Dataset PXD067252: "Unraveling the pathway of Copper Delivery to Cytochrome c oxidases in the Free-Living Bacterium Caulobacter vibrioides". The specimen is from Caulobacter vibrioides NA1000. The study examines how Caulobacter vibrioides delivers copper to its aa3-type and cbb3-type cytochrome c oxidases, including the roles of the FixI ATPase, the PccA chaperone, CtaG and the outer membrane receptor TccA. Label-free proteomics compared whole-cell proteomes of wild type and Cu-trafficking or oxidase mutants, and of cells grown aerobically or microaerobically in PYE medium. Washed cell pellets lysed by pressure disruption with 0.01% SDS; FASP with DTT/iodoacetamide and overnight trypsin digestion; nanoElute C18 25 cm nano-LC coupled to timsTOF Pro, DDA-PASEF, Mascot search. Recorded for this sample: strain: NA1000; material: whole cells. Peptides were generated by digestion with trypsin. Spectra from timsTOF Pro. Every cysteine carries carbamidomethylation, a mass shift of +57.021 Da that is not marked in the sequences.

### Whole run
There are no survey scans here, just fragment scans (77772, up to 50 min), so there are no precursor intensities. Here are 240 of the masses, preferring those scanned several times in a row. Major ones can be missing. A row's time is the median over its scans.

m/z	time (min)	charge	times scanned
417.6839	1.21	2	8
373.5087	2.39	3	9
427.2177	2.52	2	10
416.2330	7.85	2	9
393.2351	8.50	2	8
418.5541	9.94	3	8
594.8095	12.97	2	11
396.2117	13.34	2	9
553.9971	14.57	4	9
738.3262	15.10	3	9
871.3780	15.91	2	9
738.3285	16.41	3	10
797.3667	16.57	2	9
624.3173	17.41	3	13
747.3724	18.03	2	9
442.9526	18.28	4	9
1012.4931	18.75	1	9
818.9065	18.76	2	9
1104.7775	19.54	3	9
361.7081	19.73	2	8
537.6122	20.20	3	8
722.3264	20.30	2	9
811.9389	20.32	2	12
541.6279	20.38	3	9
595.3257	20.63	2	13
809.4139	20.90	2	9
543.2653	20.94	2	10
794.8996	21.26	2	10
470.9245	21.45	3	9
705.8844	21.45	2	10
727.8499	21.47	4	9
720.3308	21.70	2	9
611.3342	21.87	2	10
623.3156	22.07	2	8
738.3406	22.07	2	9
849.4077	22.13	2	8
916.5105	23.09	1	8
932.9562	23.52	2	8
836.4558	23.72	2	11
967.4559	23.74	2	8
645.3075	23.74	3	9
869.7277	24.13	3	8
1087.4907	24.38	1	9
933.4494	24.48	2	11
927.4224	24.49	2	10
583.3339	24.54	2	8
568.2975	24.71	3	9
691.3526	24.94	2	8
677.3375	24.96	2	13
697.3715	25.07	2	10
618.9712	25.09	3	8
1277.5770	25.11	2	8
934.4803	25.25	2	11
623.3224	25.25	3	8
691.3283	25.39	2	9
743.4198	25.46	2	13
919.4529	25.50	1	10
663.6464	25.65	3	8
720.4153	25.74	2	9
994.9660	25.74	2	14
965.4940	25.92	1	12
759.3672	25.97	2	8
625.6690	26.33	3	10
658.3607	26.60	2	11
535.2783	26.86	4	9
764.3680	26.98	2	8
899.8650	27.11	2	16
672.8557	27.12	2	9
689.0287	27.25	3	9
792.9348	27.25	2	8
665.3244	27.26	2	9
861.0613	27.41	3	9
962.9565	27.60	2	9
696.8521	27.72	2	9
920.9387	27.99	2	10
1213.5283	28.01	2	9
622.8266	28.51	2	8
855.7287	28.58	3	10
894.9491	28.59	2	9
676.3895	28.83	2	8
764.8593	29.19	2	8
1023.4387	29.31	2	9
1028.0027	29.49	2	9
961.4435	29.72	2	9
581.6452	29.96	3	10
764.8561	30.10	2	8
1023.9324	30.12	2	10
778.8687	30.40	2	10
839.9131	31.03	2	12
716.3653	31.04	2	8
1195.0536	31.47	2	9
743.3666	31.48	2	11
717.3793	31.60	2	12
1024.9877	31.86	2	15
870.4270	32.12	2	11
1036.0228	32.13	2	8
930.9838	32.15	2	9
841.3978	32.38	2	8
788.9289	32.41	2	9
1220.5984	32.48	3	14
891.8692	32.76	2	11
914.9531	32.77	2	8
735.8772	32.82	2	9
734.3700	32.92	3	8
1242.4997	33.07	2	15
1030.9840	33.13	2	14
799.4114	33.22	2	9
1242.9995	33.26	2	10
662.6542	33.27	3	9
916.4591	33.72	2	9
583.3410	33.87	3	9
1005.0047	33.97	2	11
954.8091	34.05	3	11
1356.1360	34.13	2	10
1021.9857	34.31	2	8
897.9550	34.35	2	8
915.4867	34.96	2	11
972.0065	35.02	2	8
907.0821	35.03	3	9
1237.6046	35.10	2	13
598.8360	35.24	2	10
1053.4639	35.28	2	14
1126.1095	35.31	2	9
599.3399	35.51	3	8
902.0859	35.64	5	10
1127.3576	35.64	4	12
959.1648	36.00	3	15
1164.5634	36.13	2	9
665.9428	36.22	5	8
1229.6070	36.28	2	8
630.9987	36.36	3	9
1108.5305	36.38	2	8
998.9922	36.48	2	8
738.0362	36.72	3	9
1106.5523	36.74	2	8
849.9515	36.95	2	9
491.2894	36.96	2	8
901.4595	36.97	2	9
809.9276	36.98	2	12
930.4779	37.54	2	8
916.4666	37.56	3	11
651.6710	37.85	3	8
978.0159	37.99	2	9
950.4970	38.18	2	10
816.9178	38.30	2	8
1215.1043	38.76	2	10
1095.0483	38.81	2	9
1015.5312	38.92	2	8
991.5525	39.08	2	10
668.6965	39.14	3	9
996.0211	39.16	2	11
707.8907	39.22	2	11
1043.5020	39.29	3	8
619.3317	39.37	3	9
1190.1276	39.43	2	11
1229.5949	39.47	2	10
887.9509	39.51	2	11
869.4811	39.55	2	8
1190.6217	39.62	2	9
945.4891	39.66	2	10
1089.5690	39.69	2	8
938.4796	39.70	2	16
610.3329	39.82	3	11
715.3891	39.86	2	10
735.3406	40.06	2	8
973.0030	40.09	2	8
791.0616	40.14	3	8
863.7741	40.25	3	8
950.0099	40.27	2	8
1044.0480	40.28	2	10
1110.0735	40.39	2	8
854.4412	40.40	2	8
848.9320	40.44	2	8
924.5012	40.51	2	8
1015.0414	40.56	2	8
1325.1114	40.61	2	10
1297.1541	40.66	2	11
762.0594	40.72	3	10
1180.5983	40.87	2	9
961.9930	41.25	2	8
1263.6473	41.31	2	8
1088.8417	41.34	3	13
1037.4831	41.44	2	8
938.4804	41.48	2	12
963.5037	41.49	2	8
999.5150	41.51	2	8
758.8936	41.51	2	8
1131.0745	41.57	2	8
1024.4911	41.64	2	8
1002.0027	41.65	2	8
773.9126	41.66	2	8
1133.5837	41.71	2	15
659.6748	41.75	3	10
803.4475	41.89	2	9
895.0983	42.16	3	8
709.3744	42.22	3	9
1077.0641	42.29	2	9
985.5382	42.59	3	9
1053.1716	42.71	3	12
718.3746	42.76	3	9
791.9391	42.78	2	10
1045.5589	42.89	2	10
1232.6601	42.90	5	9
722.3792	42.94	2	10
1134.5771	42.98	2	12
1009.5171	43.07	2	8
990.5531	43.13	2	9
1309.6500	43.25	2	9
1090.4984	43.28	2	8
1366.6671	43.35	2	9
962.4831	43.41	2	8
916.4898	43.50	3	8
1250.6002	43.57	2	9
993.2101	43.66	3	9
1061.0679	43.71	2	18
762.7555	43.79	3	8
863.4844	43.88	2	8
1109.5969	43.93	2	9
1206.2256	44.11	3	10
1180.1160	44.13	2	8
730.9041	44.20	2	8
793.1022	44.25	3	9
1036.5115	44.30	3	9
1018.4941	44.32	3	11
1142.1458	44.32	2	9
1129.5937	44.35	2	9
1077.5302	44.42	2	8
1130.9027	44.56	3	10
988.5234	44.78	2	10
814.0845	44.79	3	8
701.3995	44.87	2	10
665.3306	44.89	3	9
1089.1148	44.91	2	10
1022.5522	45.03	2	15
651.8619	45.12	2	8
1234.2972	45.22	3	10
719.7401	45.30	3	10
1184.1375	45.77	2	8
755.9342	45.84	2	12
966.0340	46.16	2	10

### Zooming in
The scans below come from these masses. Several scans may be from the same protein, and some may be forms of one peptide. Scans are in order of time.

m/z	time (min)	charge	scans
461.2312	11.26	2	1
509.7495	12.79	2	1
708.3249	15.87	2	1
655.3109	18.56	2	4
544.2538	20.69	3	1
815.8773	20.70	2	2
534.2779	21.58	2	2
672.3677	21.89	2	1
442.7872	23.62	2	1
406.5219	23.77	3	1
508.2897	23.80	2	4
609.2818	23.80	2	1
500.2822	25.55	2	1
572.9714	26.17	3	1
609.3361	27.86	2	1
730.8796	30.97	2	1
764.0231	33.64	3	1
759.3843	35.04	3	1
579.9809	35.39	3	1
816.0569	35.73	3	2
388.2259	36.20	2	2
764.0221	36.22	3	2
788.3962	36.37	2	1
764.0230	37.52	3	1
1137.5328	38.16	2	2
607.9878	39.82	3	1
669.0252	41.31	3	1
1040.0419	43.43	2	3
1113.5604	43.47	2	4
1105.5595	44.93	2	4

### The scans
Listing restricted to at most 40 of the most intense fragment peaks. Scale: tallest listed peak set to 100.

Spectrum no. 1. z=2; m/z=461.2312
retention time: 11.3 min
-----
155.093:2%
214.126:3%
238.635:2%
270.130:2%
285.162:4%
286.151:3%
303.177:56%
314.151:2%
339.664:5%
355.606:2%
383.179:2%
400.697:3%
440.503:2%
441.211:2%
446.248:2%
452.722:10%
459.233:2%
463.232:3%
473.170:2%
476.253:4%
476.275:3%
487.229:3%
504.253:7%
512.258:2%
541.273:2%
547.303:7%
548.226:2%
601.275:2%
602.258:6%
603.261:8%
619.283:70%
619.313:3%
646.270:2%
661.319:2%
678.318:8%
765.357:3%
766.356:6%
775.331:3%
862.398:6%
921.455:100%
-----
Assigned peaks:
- 303.177: y2
- 678.318: y5
- 339.664: y5++
- 765.357: y6
- 383.179: y6++
- 504.253: b4
- 619.283: b5
- 286.151: y2-NH3
- 487.229: b4-NH3
- 601.275: b5-H2O
- 602.258: b5-NH3
- 452.722: prec-NH3++
- 921.455: prec
Proposed sequence: RSPYDQR (highly likely, 95%)

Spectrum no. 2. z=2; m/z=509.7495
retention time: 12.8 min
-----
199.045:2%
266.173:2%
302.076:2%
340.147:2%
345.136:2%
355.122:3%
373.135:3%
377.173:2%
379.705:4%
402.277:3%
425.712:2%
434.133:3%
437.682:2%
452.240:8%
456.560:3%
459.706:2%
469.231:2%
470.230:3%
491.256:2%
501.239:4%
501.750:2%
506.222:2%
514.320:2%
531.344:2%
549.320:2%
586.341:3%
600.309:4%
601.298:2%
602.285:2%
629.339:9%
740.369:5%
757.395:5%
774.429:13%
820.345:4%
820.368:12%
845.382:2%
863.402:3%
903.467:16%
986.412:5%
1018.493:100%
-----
Assigned peaks:
- 531.344: y4
- 266.173: y4++
- 774.429: y6
- 903.467: y7
- 452.240: y7++
- 373.135: b3
- 514.320: y4-NH3
- 629.339: y5-NH3
- 757.395: y6-NH3
- 355.122: b3-H2O
- 345.136: a3
- 501.239: prec-NH3++
- 1018.493: prec
Proposed sequence: DEQDSLRR (almost certain, 98%)

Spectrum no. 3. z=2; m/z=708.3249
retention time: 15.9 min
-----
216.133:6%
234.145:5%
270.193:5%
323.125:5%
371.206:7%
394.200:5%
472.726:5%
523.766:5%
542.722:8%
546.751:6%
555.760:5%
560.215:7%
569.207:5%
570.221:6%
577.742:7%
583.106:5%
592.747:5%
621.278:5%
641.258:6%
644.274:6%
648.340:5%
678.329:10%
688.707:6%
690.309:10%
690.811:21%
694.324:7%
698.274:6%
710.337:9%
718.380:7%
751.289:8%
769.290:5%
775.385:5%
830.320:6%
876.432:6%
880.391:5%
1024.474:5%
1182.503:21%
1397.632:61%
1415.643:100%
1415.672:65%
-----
Assigned peaks:
- 718.380: y7
- 775.385: y8
- 876.432: y9
- 555.760: y11++
- 641.258: b6
- 698.274: b7
- 546.751: y11-H2O++
- 1415.643: prec
Proposed sequence: YAASM[Oxidation]TGESAQGVK (highly likely, 90%)

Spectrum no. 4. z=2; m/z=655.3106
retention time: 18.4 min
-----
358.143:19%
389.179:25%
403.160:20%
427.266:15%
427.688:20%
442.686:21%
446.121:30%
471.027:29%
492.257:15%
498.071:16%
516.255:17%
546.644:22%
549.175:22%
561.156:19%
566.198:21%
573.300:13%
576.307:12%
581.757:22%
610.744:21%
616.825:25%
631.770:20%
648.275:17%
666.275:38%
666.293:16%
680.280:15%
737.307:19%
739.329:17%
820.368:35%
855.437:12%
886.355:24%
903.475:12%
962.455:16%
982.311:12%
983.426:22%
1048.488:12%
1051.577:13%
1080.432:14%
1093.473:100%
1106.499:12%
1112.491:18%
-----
Assigned peaks:
- 666.293: y6
- 442.686: y8++
- 983.426: y9
- 573.300: b5
- 648.275: y6-H2O
- 1093.473: y10-H2O
Proposed sequence: VVQVM[Oxidation]ASM[Oxidation]AGER (highly likely, 90%)

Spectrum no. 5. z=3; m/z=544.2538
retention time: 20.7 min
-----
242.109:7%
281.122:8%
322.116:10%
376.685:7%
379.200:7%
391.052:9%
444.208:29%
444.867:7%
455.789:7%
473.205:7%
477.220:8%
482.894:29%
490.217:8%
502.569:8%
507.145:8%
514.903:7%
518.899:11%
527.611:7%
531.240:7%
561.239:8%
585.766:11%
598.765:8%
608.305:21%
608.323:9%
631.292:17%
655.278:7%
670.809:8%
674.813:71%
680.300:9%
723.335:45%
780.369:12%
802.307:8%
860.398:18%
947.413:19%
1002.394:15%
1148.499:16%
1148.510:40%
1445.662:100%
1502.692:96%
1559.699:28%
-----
Assigned peaks:
- 608.305: y5
- 723.335: y6
- 860.398: y7
- 947.413: y8
- 531.240: y9++
- 1148.499: y10
- 631.292: y11++
- 674.813: y12++
- 1445.662: y13
- 1502.692: y14
- 1559.699: y15
- 780.369: y15++
Proposed sequence: AGGPSISNSHDNFAEK (almost certain, 99%)

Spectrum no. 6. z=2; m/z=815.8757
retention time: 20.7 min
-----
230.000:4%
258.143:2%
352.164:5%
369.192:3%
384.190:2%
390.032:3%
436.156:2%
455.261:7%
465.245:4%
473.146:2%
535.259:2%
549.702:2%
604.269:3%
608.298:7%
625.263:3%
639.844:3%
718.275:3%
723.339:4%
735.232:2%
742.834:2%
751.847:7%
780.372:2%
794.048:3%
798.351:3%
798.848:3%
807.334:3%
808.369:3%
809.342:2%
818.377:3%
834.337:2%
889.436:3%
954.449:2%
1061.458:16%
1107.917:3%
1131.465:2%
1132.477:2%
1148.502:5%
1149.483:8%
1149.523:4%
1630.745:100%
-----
The same neutral mass as scan 5, in a different charge state and at about the same time. Shared peaks include scan 5's y5, y6, y10 and y15++.
Assigned peaks:
- 608.298: y5
- 723.339: y6
- 1061.458: y9
- 1148.502: y10
- 751.847: y14++
- 780.372: y15++
- 742.834: b15++
- 258.143: y2-H2O
- 1131.465: y10-NH3
- 352.164: b5-H2O
- 465.245: b6-H2O
- 1630.745: prec
- 1132.477: y10-NH3 iso1
Proposed sequence: AGGPSISNSHDNFAEK (highly likely, 90%)

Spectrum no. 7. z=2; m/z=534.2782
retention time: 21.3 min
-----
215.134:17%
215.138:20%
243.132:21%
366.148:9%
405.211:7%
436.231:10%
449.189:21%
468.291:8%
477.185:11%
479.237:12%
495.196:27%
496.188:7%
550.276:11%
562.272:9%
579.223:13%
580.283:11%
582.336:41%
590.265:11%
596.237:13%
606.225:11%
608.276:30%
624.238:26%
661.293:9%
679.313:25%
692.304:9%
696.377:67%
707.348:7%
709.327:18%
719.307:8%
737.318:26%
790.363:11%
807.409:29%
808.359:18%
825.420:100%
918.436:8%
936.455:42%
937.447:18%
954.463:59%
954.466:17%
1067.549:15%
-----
Assigned peaks: nothing assigned
Proposed sequence: unassigned

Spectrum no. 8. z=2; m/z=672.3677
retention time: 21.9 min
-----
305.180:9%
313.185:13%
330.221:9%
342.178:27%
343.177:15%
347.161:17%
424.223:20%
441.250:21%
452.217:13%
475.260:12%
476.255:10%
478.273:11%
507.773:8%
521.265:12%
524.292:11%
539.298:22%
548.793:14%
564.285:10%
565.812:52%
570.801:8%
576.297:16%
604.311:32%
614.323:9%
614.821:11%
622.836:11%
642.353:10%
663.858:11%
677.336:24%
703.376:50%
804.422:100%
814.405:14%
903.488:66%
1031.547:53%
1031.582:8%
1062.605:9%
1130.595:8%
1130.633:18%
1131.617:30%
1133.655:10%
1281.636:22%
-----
Assigned peaks:
- 347.161: y3
- 475.260: y4
- 604.311: y5
- 703.376: y6
- 804.422: y7
- 903.488: y8
- 1031.547: y9
- 1130.633: y10
- 565.812: y10++
- 622.836: y11++
- 313.185: b3
- 441.250: b4
- 507.773: y9-NH3++
- 614.323: y11-NH3++
- 424.223: b4-NH3
- 576.297: b11-H2O++
- 663.858: prec-NH3++
- 342.178: internal NVQ
- 614.821: y11-NH3++ iso1
Proposed sequence: VNVQVTVEKDGR (almost certain, 99%)

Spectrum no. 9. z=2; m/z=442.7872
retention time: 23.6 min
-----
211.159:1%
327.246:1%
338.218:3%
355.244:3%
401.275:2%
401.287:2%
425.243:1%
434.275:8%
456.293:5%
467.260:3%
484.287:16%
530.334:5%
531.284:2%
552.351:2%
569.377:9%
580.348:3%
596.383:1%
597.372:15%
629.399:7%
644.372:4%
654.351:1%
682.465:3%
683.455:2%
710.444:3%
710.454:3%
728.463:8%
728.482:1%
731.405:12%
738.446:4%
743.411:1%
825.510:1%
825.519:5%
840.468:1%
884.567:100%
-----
Assigned peaks:
- 401.287: y3
- 530.334: y4
- 629.399: y5
- 728.463: y6
- 355.244: b3
- 484.287: b4
- 597.372: b5
- 710.454: b6
- 338.218: b3-NH3
- 467.260: b4-NH3
- 580.348: b5-NH3
- 327.246: a3
- 456.293: a4
- 569.377: a5
- 434.275: prec-NH3++
- 884.567: prec
Proposed sequence: RVVEILR (almost certain, 99%)

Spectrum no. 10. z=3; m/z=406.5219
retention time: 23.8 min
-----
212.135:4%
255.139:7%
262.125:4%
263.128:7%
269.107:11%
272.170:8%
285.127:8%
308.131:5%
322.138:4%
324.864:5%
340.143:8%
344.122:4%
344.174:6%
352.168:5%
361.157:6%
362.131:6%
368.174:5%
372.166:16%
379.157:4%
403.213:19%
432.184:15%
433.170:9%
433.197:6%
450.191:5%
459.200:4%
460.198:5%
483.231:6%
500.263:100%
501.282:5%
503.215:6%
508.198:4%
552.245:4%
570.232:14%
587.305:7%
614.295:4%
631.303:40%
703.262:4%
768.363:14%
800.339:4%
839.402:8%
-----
Assigned peaks:
- 272.170: y2
- 403.213: y3
- 500.263: y4
- 631.303: y5
- 768.363: y6
- 839.402: y7
- 379.157: b3
- 450.191: b4
- 483.231: y4-NH3
- 361.157: b3-H2O
- 362.131: b3-NH3
- 432.184: b4-H2O
- 433.170: b4-NH3
- 570.232: b5-NH3
- 285.127: b5-H2O++
- 269.107: internal HM
- 322.138: internal SYA
- 340.143: internal AHM
- 372.166: internal YAH
- 459.200: internal SYAH
Proposed sequence: QSYAHMPMPR (almost certain, 99%)

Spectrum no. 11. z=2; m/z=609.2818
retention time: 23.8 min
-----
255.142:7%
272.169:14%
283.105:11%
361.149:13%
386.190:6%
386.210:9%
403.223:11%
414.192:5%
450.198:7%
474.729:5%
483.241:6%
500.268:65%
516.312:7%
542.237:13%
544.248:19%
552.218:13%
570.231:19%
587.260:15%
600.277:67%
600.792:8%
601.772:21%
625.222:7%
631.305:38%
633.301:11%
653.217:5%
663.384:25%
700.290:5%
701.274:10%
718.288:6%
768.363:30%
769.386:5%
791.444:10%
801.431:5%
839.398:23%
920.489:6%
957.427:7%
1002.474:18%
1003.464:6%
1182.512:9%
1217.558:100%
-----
Same neutral mass as scan 10, in a different charge state and at about the same time. Shared peaks include scan 10's b4, y2, y4, y5, y6 and y7.
Assigned peaks:
- 272.169: y2
- 500.268: y4
- 631.305: y5
- 768.363: y6
- 839.398: y7
- 1002.474: y8
- 450.198: b4
- 587.260: b5
- 718.288: b6
- 255.142: y2-NH3
- 386.190: y3-NH3
- 483.241: y4-NH3
- 361.149: b3-H2O
- 570.231: b5-NH3
- 700.290: b6-H2O
- 701.274: b6-NH3
- 600.277: prec-H2O++
- 1217.558: prec
Proposed sequence: QSYAHMPMPR (almost certain, 99%)

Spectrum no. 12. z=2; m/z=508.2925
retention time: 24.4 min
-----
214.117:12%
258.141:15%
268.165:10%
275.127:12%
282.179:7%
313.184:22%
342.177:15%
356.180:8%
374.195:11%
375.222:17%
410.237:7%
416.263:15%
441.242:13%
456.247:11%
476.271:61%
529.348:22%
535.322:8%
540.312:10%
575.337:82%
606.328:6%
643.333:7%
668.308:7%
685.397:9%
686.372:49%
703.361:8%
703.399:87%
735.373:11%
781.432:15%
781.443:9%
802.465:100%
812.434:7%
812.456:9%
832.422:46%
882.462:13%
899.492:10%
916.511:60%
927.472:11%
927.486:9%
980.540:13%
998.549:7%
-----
Against scan 8, the neutral mass is about 328.15 Da lighter. Recurring here: scan 8's b3 and b4. Moved by the same mass: that scan's y6 to 375.222 (y3 here), y7 to 476.271 (y4 here), y8 to 575.337 (y5 here), y9 to 703.399 (y6 here), y10 to 802.465 (y7 here).
Assigned peaks:
- 375.222: y3
- 476.271: y4
- 575.337: y5
- 703.399: y6
- 802.465: y7
- 916.511: y8
- 214.117: b2
- 313.184: b3
- 441.242: b4
- 540.312: b5
- 258.141: y2-H2O
- 685.397: y6-H2O
- 686.372: y6-NH3
- 899.492: y8-NH3
- 342.177: internal NVQ
Proposed sequence: VNVQVTVEK (almost certain, 99%)

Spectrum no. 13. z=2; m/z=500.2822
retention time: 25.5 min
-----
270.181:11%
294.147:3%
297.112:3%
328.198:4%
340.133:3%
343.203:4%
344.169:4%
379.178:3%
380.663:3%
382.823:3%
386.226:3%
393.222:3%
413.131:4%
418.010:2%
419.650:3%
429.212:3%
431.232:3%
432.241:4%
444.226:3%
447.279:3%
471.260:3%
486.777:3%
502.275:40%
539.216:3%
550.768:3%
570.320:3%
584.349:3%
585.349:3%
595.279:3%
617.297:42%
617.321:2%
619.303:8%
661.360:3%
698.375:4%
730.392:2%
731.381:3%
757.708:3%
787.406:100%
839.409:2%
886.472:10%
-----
Assigned peaks:
- 431.232: y4
- 502.275: y5
- 617.297: y6
- 730.392: y7
- 787.406: y8
- 886.472: y9
- 270.181: b3
Proposed sequence: IVGIDAAANR (almost certain, 99%)

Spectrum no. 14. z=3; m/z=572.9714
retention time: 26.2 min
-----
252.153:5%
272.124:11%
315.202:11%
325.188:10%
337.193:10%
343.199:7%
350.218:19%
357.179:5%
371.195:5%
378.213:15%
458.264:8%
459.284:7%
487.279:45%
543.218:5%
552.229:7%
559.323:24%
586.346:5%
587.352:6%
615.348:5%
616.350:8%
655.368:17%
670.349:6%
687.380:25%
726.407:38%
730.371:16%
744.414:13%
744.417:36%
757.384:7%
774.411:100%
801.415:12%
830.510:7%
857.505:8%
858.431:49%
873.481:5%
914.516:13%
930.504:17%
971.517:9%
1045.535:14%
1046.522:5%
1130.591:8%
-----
Assigned peaks:
- 914.516: y8
- 687.380: b8
- 670.349: y6-NH3
- 272.124: b3-H2O
Proposed sequence: TTSAIAAADARELAAQR at M+1 (about even, 60%)

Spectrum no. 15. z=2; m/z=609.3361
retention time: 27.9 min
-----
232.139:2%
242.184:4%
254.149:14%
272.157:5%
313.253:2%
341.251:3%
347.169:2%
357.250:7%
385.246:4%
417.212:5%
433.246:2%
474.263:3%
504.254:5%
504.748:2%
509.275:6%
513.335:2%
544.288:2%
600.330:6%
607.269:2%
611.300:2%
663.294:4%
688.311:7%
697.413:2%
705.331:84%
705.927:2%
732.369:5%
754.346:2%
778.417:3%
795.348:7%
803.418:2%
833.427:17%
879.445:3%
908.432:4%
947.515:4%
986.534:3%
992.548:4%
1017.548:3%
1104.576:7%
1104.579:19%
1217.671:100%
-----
Assigned peaks:
- 232.139: y2
- 347.169: y3
- 705.331: y6
- 833.427: y7
- 417.212: y7++
- 1017.548: y9
- 509.275: y9++
- 1104.579: y10
- 272.157: b3
- 385.246: b4
- 513.335: b5
- 986.534: b9
- 688.311: y6-NH3
- 544.288: y10-NH3++
- 254.149: b3-H2O
- 357.250: a4
- 600.330: prec-H2O++
- 1217.671: prec
- 242.184: internal LK
Proposed sequence: LSALKPFNDGR (almost certain, 99%)

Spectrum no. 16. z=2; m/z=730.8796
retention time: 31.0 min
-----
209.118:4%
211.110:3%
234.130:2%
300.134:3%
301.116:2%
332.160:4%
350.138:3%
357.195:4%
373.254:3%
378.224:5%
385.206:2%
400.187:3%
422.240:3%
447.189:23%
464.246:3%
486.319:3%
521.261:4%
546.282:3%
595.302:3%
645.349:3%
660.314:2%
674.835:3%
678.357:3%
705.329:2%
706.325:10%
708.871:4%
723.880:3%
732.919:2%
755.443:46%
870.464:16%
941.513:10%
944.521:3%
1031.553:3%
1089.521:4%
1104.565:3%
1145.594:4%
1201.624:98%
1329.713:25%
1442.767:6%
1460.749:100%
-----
Assigned peaks:
- 373.254: y3
- 755.443: y7
- 378.224: y7++
- 870.464: y8
- 941.513: y9
- 1104.565: y10
- 1201.624: y11
- 1329.713: y12
- 357.195: b3
- 706.325: b6
- 1460.749: prec
- 332.160: internal PYA
- 385.206: internal GLDV
- 447.189: internal PYAD
Proposed sequence: MKPYADPGLDVVR (almost certain, 99%)

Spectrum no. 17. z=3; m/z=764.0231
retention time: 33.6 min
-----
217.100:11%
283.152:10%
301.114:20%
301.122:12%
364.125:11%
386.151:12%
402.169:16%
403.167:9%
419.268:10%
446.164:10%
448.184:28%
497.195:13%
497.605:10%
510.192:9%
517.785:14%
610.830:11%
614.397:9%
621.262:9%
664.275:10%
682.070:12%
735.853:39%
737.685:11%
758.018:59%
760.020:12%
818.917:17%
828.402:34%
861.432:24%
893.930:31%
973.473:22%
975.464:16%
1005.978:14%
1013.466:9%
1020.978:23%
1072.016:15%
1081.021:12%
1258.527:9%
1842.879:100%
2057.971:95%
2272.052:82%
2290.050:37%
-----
Assigned peaks:
- 735.853: y13++
- 1842.879: y17
- 2057.971: y19
- 448.184: b4
- 1258.527: b12
- 818.917: y15-H2O++
- 1020.978: y19-NH3++
- 621.262: b12-NH3++
- 758.018: prec-H2O+++
- 2290.050: prec
Proposed sequence: MTNTGMLAGEHDPQEM[Oxidation]IASLK (about even, 60%)

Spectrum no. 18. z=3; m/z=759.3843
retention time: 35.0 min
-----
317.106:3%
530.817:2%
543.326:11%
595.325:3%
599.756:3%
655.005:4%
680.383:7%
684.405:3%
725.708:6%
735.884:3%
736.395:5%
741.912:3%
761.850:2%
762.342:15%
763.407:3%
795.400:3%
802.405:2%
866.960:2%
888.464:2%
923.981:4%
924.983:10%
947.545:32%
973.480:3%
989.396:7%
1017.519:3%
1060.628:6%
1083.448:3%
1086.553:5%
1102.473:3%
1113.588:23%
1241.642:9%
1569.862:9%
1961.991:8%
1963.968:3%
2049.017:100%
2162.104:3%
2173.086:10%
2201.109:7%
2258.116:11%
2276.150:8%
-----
Assigned peaks:
- 543.326: y5
- 680.383: y6
- 947.545: y9
- 1060.628: y10
- 530.817: y10++
- 684.405: y13++
- 741.912: y14++
- 1569.862: y15
- 866.960: y16++
- 923.981: y17++
- 1961.991: y18
- 2049.017: y19
- 2162.104: y20
- 599.756: b11-H2O++
- 2276.150: prec
Proposed sequence: NISDNYSDGLHIPVAHPGLTR (almost certain, 99%)

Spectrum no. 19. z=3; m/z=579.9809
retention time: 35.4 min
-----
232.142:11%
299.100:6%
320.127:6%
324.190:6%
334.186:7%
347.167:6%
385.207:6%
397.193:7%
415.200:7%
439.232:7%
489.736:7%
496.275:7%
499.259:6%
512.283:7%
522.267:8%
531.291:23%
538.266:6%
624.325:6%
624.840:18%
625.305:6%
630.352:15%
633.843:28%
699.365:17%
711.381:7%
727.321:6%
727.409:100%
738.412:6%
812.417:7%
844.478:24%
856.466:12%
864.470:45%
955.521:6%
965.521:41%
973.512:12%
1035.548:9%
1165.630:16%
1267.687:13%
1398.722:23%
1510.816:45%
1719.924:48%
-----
Assigned peaks:
- 232.142: y2
- 347.167: y3
- 531.291: y5
- 630.352: y6
- 727.409: y7
- 864.470: y8
- 965.521: y9
- 1165.630: y11
- 633.843: y12++
- 699.365: y13++
- 1510.816: y14
- 624.840: y12-H2O++
- 324.190: b3-NH3
- 856.466: b8-H2O
- 320.127: internal MTS
- 334.186: internal HPV
- 439.232: internal SITH
- 496.275: internal PVIAD
Proposed sequence: QVLMTSITHPVIADGR (almost certain, 99%)

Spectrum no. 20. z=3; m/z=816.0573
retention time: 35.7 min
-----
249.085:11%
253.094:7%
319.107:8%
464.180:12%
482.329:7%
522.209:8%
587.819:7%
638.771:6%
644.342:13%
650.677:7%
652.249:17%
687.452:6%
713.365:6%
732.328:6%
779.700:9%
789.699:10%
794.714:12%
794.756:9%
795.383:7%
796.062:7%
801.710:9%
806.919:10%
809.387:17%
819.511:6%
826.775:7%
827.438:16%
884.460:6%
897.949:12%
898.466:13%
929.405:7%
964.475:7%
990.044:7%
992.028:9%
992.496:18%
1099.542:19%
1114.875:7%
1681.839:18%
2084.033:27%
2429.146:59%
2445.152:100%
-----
Assigned peaks:
- 687.452: y6
- 644.342: y11++
- 1681.839: y15
- 2084.033: y19
- 1099.542: y20++
- 464.180: b4
- 652.249: b6
Proposed sequence: M[Oxidation]TNTGMLAGEHDPQEMIASLKR (highly likely, 90%)

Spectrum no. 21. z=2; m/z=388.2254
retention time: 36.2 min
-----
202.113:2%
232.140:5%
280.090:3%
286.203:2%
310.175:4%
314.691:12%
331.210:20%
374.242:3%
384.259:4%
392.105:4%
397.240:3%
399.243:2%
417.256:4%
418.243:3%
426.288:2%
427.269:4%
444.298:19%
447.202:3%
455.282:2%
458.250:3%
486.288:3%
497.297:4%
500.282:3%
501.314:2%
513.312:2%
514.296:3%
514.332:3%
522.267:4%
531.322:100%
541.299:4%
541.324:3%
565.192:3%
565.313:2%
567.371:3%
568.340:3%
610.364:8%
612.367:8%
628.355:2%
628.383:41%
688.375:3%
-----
Assigned peaks:
- 232.140: y2
- 418.243: y4
- 531.322: y5
- 628.383: y6
- 314.691: y6++
- 513.312: y5-H2O
- 514.296: y5-NH3
- 610.364: y6-H2O
Proposed sequence: FPIVSGR (about even, 45%) or LMSLVGR (less likely, 25%)
The evidence is split between these peptides.

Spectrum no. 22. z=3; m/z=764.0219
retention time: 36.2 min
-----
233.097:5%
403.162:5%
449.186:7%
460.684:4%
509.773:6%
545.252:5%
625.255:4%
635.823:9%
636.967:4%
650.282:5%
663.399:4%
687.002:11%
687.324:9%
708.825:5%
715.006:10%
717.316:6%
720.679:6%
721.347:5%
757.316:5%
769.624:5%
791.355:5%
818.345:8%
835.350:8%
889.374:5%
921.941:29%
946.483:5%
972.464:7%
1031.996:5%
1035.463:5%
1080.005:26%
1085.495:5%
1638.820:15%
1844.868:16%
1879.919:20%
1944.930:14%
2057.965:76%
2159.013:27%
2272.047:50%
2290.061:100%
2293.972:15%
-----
Assigned peaks:
- 1638.820: y15
- 921.941: y17++
- 972.464: y18++
- 2057.965: y19
- 2159.013: y20
- 1080.005: y20++
- 233.097: b2
- 1879.919: y18-CH4SO
- 2290.061: prec
Proposed sequence: MTNTGM[Oxidation]LAGEHDPQEMIASLK (more likely than not, 80%) or MTNTGMLAGEHDPQEM[Oxidation]IASLK (less likely, 10%)
Localization is not certain.

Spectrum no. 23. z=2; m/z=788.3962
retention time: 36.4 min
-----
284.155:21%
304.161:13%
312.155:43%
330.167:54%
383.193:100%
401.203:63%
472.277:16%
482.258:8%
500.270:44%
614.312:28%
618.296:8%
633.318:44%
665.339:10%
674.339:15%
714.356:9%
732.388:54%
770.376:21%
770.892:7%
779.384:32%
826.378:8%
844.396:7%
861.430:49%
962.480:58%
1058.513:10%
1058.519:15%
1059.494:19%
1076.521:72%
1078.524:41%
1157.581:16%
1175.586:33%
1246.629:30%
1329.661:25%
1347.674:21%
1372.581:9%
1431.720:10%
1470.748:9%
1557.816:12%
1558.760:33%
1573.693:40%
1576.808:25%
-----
Assigned peaks:
- 304.161: y2
- 633.318: y5
- 732.388: y6
- 861.430: y7
- 962.480: y8
- 1076.521: y9
- 1175.586: y10
- 1246.629: y11
- 1347.674: y12
- 674.339: y12++
- 330.167: b3
- 401.203: b4
- 500.270: b5
- 614.312: b6
- 844.396: b8
- 1058.513: y9-H2O
- 1059.494: y9-NH3
- 1157.581: y10-H2O
- 1329.661: y12-H2O
- 665.339: y12-H2O++
- 312.155: b3-H2O
- 383.193: b4-H2O
- 482.258: b5-H2O
- 472.277: a5
- 779.384: prec-H2O++
Proposed sequence: DLTAVNTEVSEIER (almost certain, 99%)

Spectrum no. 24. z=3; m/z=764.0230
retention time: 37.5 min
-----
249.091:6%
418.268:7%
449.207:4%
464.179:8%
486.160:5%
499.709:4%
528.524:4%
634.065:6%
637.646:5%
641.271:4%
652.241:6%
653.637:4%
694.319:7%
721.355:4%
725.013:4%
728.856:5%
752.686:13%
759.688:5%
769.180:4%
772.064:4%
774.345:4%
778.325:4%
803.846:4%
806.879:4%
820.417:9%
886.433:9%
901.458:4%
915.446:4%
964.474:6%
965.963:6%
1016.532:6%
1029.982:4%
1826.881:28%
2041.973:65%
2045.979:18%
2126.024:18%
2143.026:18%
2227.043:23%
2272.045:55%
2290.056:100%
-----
Assigned peaks:
- 418.268: y4
- 1016.532: y9
- 1826.881: y17
- 964.474: y18++
- 2041.973: y19
- 2143.026: y20
- 249.091: b2
- 464.179: b4
- 652.241: b6
- 2126.024: y20-NH3
- 2290.056: prec
Proposed sequence: M[Oxidation]TNTGMLAGEHDPQEMIASLK (highly likely, 90%)

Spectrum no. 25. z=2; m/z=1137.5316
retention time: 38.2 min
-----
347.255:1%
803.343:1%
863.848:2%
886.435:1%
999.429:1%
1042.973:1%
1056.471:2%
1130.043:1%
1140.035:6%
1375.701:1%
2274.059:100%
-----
Assigned peaks:
- 803.343: b8-NH3
- 863.848: b16-NH3++
- 999.429: b19-NH3++
- 2274.059: prec
Proposed sequence: MTNTGMLAGEHDPQEMIASLK (about even, 60%)

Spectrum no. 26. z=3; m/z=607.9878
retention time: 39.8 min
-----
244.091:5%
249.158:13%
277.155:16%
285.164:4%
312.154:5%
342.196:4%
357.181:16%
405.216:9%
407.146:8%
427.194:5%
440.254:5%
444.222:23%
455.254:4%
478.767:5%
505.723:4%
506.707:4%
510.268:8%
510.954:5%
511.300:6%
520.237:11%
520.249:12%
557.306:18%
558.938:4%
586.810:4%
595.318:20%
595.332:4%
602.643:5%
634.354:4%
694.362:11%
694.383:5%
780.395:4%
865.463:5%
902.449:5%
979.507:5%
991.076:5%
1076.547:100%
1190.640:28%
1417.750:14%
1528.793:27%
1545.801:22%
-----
Assigned peaks:
- 444.222: y4
- 557.306: y5
- 694.362: y6
- 979.507: y9
- 1076.547: y10
- 595.318: y11++
- 1417.750: y13
- 1545.801: y14
- 277.155: b2
- 405.216: b3
- 520.237: b4
- 427.194: y4-NH3
- 586.810: y11-NH3++
- 1528.793: y14-NH3
- 249.158: a2
- 244.091: internal QD
- 312.154: internal PDV
- 520.249: internal PDVAH
Proposed sequence: LYQDILPDVAHLPGDR (about even, 50%) or LYQDLLPDVAHLPGDR (about even, 50%)
The I/L forms fit the peaks equally well.

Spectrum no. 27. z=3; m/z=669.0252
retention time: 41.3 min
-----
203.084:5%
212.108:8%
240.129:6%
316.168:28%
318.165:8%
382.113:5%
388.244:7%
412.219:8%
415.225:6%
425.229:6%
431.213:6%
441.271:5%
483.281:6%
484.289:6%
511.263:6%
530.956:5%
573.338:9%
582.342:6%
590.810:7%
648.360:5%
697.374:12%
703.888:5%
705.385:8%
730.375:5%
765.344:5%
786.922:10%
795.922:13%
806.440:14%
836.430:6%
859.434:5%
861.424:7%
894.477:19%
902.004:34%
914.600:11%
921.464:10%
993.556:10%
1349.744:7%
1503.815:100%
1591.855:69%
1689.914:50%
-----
Assigned peaks:
- 573.338: y5
- 894.477: y8
- 993.556: y9
- 1349.744: y12
- 703.888: y13++
- 1503.815: y14
- 795.922: y15++
- 1689.914: y16
- 902.004: y17++
- 203.084: b2
- 316.168: b3
- 859.434: b17++
- 786.922: y15-H2O++
Proposed sequence: AMLVSPGGLWVSHPDVALR (almost certain, 99%)

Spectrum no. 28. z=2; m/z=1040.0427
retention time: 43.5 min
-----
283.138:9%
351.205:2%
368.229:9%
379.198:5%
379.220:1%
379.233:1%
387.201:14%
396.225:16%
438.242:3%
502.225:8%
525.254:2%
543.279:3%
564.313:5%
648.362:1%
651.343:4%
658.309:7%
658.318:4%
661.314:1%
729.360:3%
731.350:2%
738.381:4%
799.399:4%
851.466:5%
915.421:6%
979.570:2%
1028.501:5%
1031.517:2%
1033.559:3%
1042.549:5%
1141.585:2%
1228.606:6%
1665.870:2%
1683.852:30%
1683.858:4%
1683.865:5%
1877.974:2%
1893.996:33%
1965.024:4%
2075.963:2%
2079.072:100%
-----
Assigned peaks:
- 387.201: y3
- 502.225: y4
- 658.318: y6
- 729.360: y7
- 915.421: y9
- 1028.501: y10
- 1141.585: y11
- 1228.606: y12
- 1683.852: y17
- 1893.996: y19
- 1965.024: y20
- 283.138: b3
- 396.225: b4
- 564.313: b6
- 651.343: b7
- 738.381: b8
- 851.466: b9
- 1665.870: y17-H2O
- 379.198: b4-NH3
- 1033.559: b11-H2O
- 368.229: a4
- 1031.517: prec-NH3++
- 2079.072: prec
- 379.233: internal APIP
- 543.279: internal PASSLS
Proposed sequence: NAPIPASSLSILDAAGVDPDR (almost certain, 99%)

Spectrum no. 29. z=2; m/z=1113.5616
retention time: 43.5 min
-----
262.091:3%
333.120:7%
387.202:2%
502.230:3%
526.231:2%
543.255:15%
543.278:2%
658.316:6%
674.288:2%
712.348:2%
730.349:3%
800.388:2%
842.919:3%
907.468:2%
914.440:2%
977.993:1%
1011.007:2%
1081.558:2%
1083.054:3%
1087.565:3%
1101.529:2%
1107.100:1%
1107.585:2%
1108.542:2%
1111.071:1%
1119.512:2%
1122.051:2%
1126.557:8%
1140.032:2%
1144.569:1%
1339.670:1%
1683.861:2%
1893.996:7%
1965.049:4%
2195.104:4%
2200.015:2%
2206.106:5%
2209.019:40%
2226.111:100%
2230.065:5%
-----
Compared with scan 28, this peptide measures about 147.04 Da heavier. Shared peaks include that scan's y3, y4, y6, y17, y19 and y20. Moved by the same mass: scan 28's b4 to 543.255 (b5 here).
Assigned peaks:
- 387.202: y3
- 502.230: y4
- 658.316: y6
- 800.388: y8
- 1683.861: y17
- 1893.996: y19
- 1965.049: y20
- 333.120: b3
- 543.255: b5
- 526.231: b5-NH3
- 1081.558: prec-CH4SO++
- 2226.111: prec
Proposed sequence: M[Oxidation]NAPIPASSLSILDAAGVDPDR (highly likely, 90%)

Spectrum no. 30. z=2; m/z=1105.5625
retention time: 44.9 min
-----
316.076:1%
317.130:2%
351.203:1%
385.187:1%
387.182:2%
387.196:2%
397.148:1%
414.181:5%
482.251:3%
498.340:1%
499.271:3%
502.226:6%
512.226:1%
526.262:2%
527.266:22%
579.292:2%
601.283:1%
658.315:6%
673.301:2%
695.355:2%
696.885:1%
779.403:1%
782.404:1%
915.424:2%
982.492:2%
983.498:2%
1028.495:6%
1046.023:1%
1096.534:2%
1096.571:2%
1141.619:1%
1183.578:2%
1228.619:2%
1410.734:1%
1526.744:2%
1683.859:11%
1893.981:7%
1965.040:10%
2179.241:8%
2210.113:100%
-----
Against scan 29, the neutral mass is about 16.00 Da lighter. The peaks in common include that scan's y3, y4, y6, y17, y19 and y20. Moved by the same mass: that scan's b3 to 317.130, b5 to 527.266.
Assigned peaks:
- 387.196: y3
- 502.226: y4
- 601.283: y5
- 658.315: y6
- 915.424: y9
- 1028.495: y10
- 1228.619: y12
- 1683.859: y17
- 1893.981: y19
- 1965.040: y20
- 317.130: b3
- 414.181: b4
- 527.266: b5
- 695.355: b7
- 982.492: b10
- 1410.734: b14
- 397.148: b4-NH3
- 499.271: a5
- 1096.571: prec-H2O++
- 2210.113: prec
Proposed sequence: MNAPIPASSLSILDAAGVDPDR (almost certain, 99%)

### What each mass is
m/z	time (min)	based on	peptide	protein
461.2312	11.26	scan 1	RSPYDQR	metE
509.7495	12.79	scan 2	DEQDSLRR	Methyl-accepting chemotaxis protein (A0A0H3CDH1)
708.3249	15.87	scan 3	YAASM[Oxidation]TGESAQGVK	Methyl-accepting chemotaxis protein (A0A0H3CDH1)
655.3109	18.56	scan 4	VVQVM[Oxidation]ASM[Oxidation]AGER	Zn-dependent protease TldD (A0A0H3CDI5)
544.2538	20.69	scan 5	AGGPSISNSHDNFAEK	phospholipase C (A0A0H3CCF7)
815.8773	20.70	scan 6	AGGPSISNSHDNFAEK	phospholipase C (A0A0H3CCF7)
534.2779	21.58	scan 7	not assigned	-
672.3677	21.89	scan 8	VNVQVTVEKDGR	Zn-dependent protease TldD (A0A0H3CDI5)
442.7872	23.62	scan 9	RVVEILR	Zn-dependent protease TldD (A0A0H3CDI5)
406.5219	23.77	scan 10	QSYAHMPMPR	Zn-dependent protease TldD (A0A0H3CDI5)
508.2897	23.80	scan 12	VNVQVTVEK	Zn-dependent protease TldD (A0A0H3CDI5)
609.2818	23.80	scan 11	QSYAHMPMPR	Zn-dependent protease TldD (A0A0H3CDI5)
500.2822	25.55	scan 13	IVGIDAAANR	Methyl-accepting chemotaxis protein (A0A0H3CDH1)
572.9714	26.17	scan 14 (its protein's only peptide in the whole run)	TTSAIAAADARELAAQR at M+1 (uncertain)	Bacteriophage tail tape measure C-terminal domain-containing protein (A0A290MYV1), if the peptide is right (rests on one peptide)
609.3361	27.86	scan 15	LSALKPFNDGR	Methyl-accepting chemotaxis protein (A0A0H3CDH1)
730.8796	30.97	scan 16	MKPYADPGLDVVR	Methyl-accepting chemotaxis protein (A0A0H3CDH1)
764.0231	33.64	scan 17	MTNTGMLAGEHDPQEM[Oxidation]IASLK (uncertain)	Zn-dependent protease TldD (A0A0H3CDI5), if the peptide is right
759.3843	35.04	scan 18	NISDNYSDGLHIPVAHPGLTR	Ring hydroxylating dioxygenase, alpha-subunit (A0A0H3CB50)
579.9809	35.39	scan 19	QVLMTSITHPVIADGR	Methyl-accepting chemotaxis protein (A0A0H3CDH1)
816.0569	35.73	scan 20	M[Oxidation]TNTGMLAGEHDPQEMIASLKR	Zn-dependent protease TldD (A0A0H3CDI5)
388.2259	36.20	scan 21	FPIVSGR (only a guess)	-
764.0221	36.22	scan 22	MTNTGM[Oxidation]LAGEHDPQEMIASLK (site uncertain)	Zn-dependent protease TldD (A0A0H3CDI5)
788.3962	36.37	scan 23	DLTAVNTEVSEIER	Methyl-accepting chemotaxis protein (A0A0H3CDH1)
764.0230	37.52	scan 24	M[Oxidation]TNTGMLAGEHDPQEMIASLK	Zn-dependent protease TldD (A0A0H3CDI5)
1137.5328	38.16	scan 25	MTNTGMLAGEHDPQEMIASLK (uncertain)	Zn-dependent protease TldD (A0A0H3CDI5), if the peptide is right
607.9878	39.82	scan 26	LYQDILPDVAHLPGDR (I or L uncertain)	Ring hydroxylating dioxygenase, alpha-subunit (A0A0H3CB50)
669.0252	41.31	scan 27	AMLVSPGGLWVSHPDVALR	Methyl-accepting chemotaxis protein (A0A0H3CDH1)
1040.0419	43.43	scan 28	NAPIPASSLSILDAAGVDPDR	Zn-dependent protease TldD (A0A0H3CDI5)
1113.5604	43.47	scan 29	M[Oxidation]NAPIPASSLSILDAAGVDPDR	Zn-dependent protease TldD (A0A0H3CDI5)
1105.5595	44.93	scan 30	MNAPIPASSLSILDAAGVDPDR	Zn-dependent protease TldD (A0A0H3CDI5)

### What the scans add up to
- Scans 2, 3, 13, 15, 16, 19, 23 and 27: 8 peptides of Methyl-accepting chemotaxis protein (CCNA_02935, A0A0H3CDH1). These scans cover residues 50-63, 193-208, 226-268, 403-410, 660-669 and 680-693 of its 737 residues.
- Scans 4, 8, 9, 10, 11, 12, 20, 22, 24, 28, 29 and 30: 9 peptides of Zn-dependent protease TldD (CCNA_03522, A0A0H3CDI5). These scans cover residues 1-22, 152-170, 185-196 and 349-380 of its 478 residues. Scans 17 and 25 may belong here too.
- Scans 18 and 26: 2 peptides of Ring hydroxylating dioxygenase, alpha-subunit (CCNA_03222, A0A0H3CB50). These scans cover residues 216-236 and 269-284 of its 404 residues.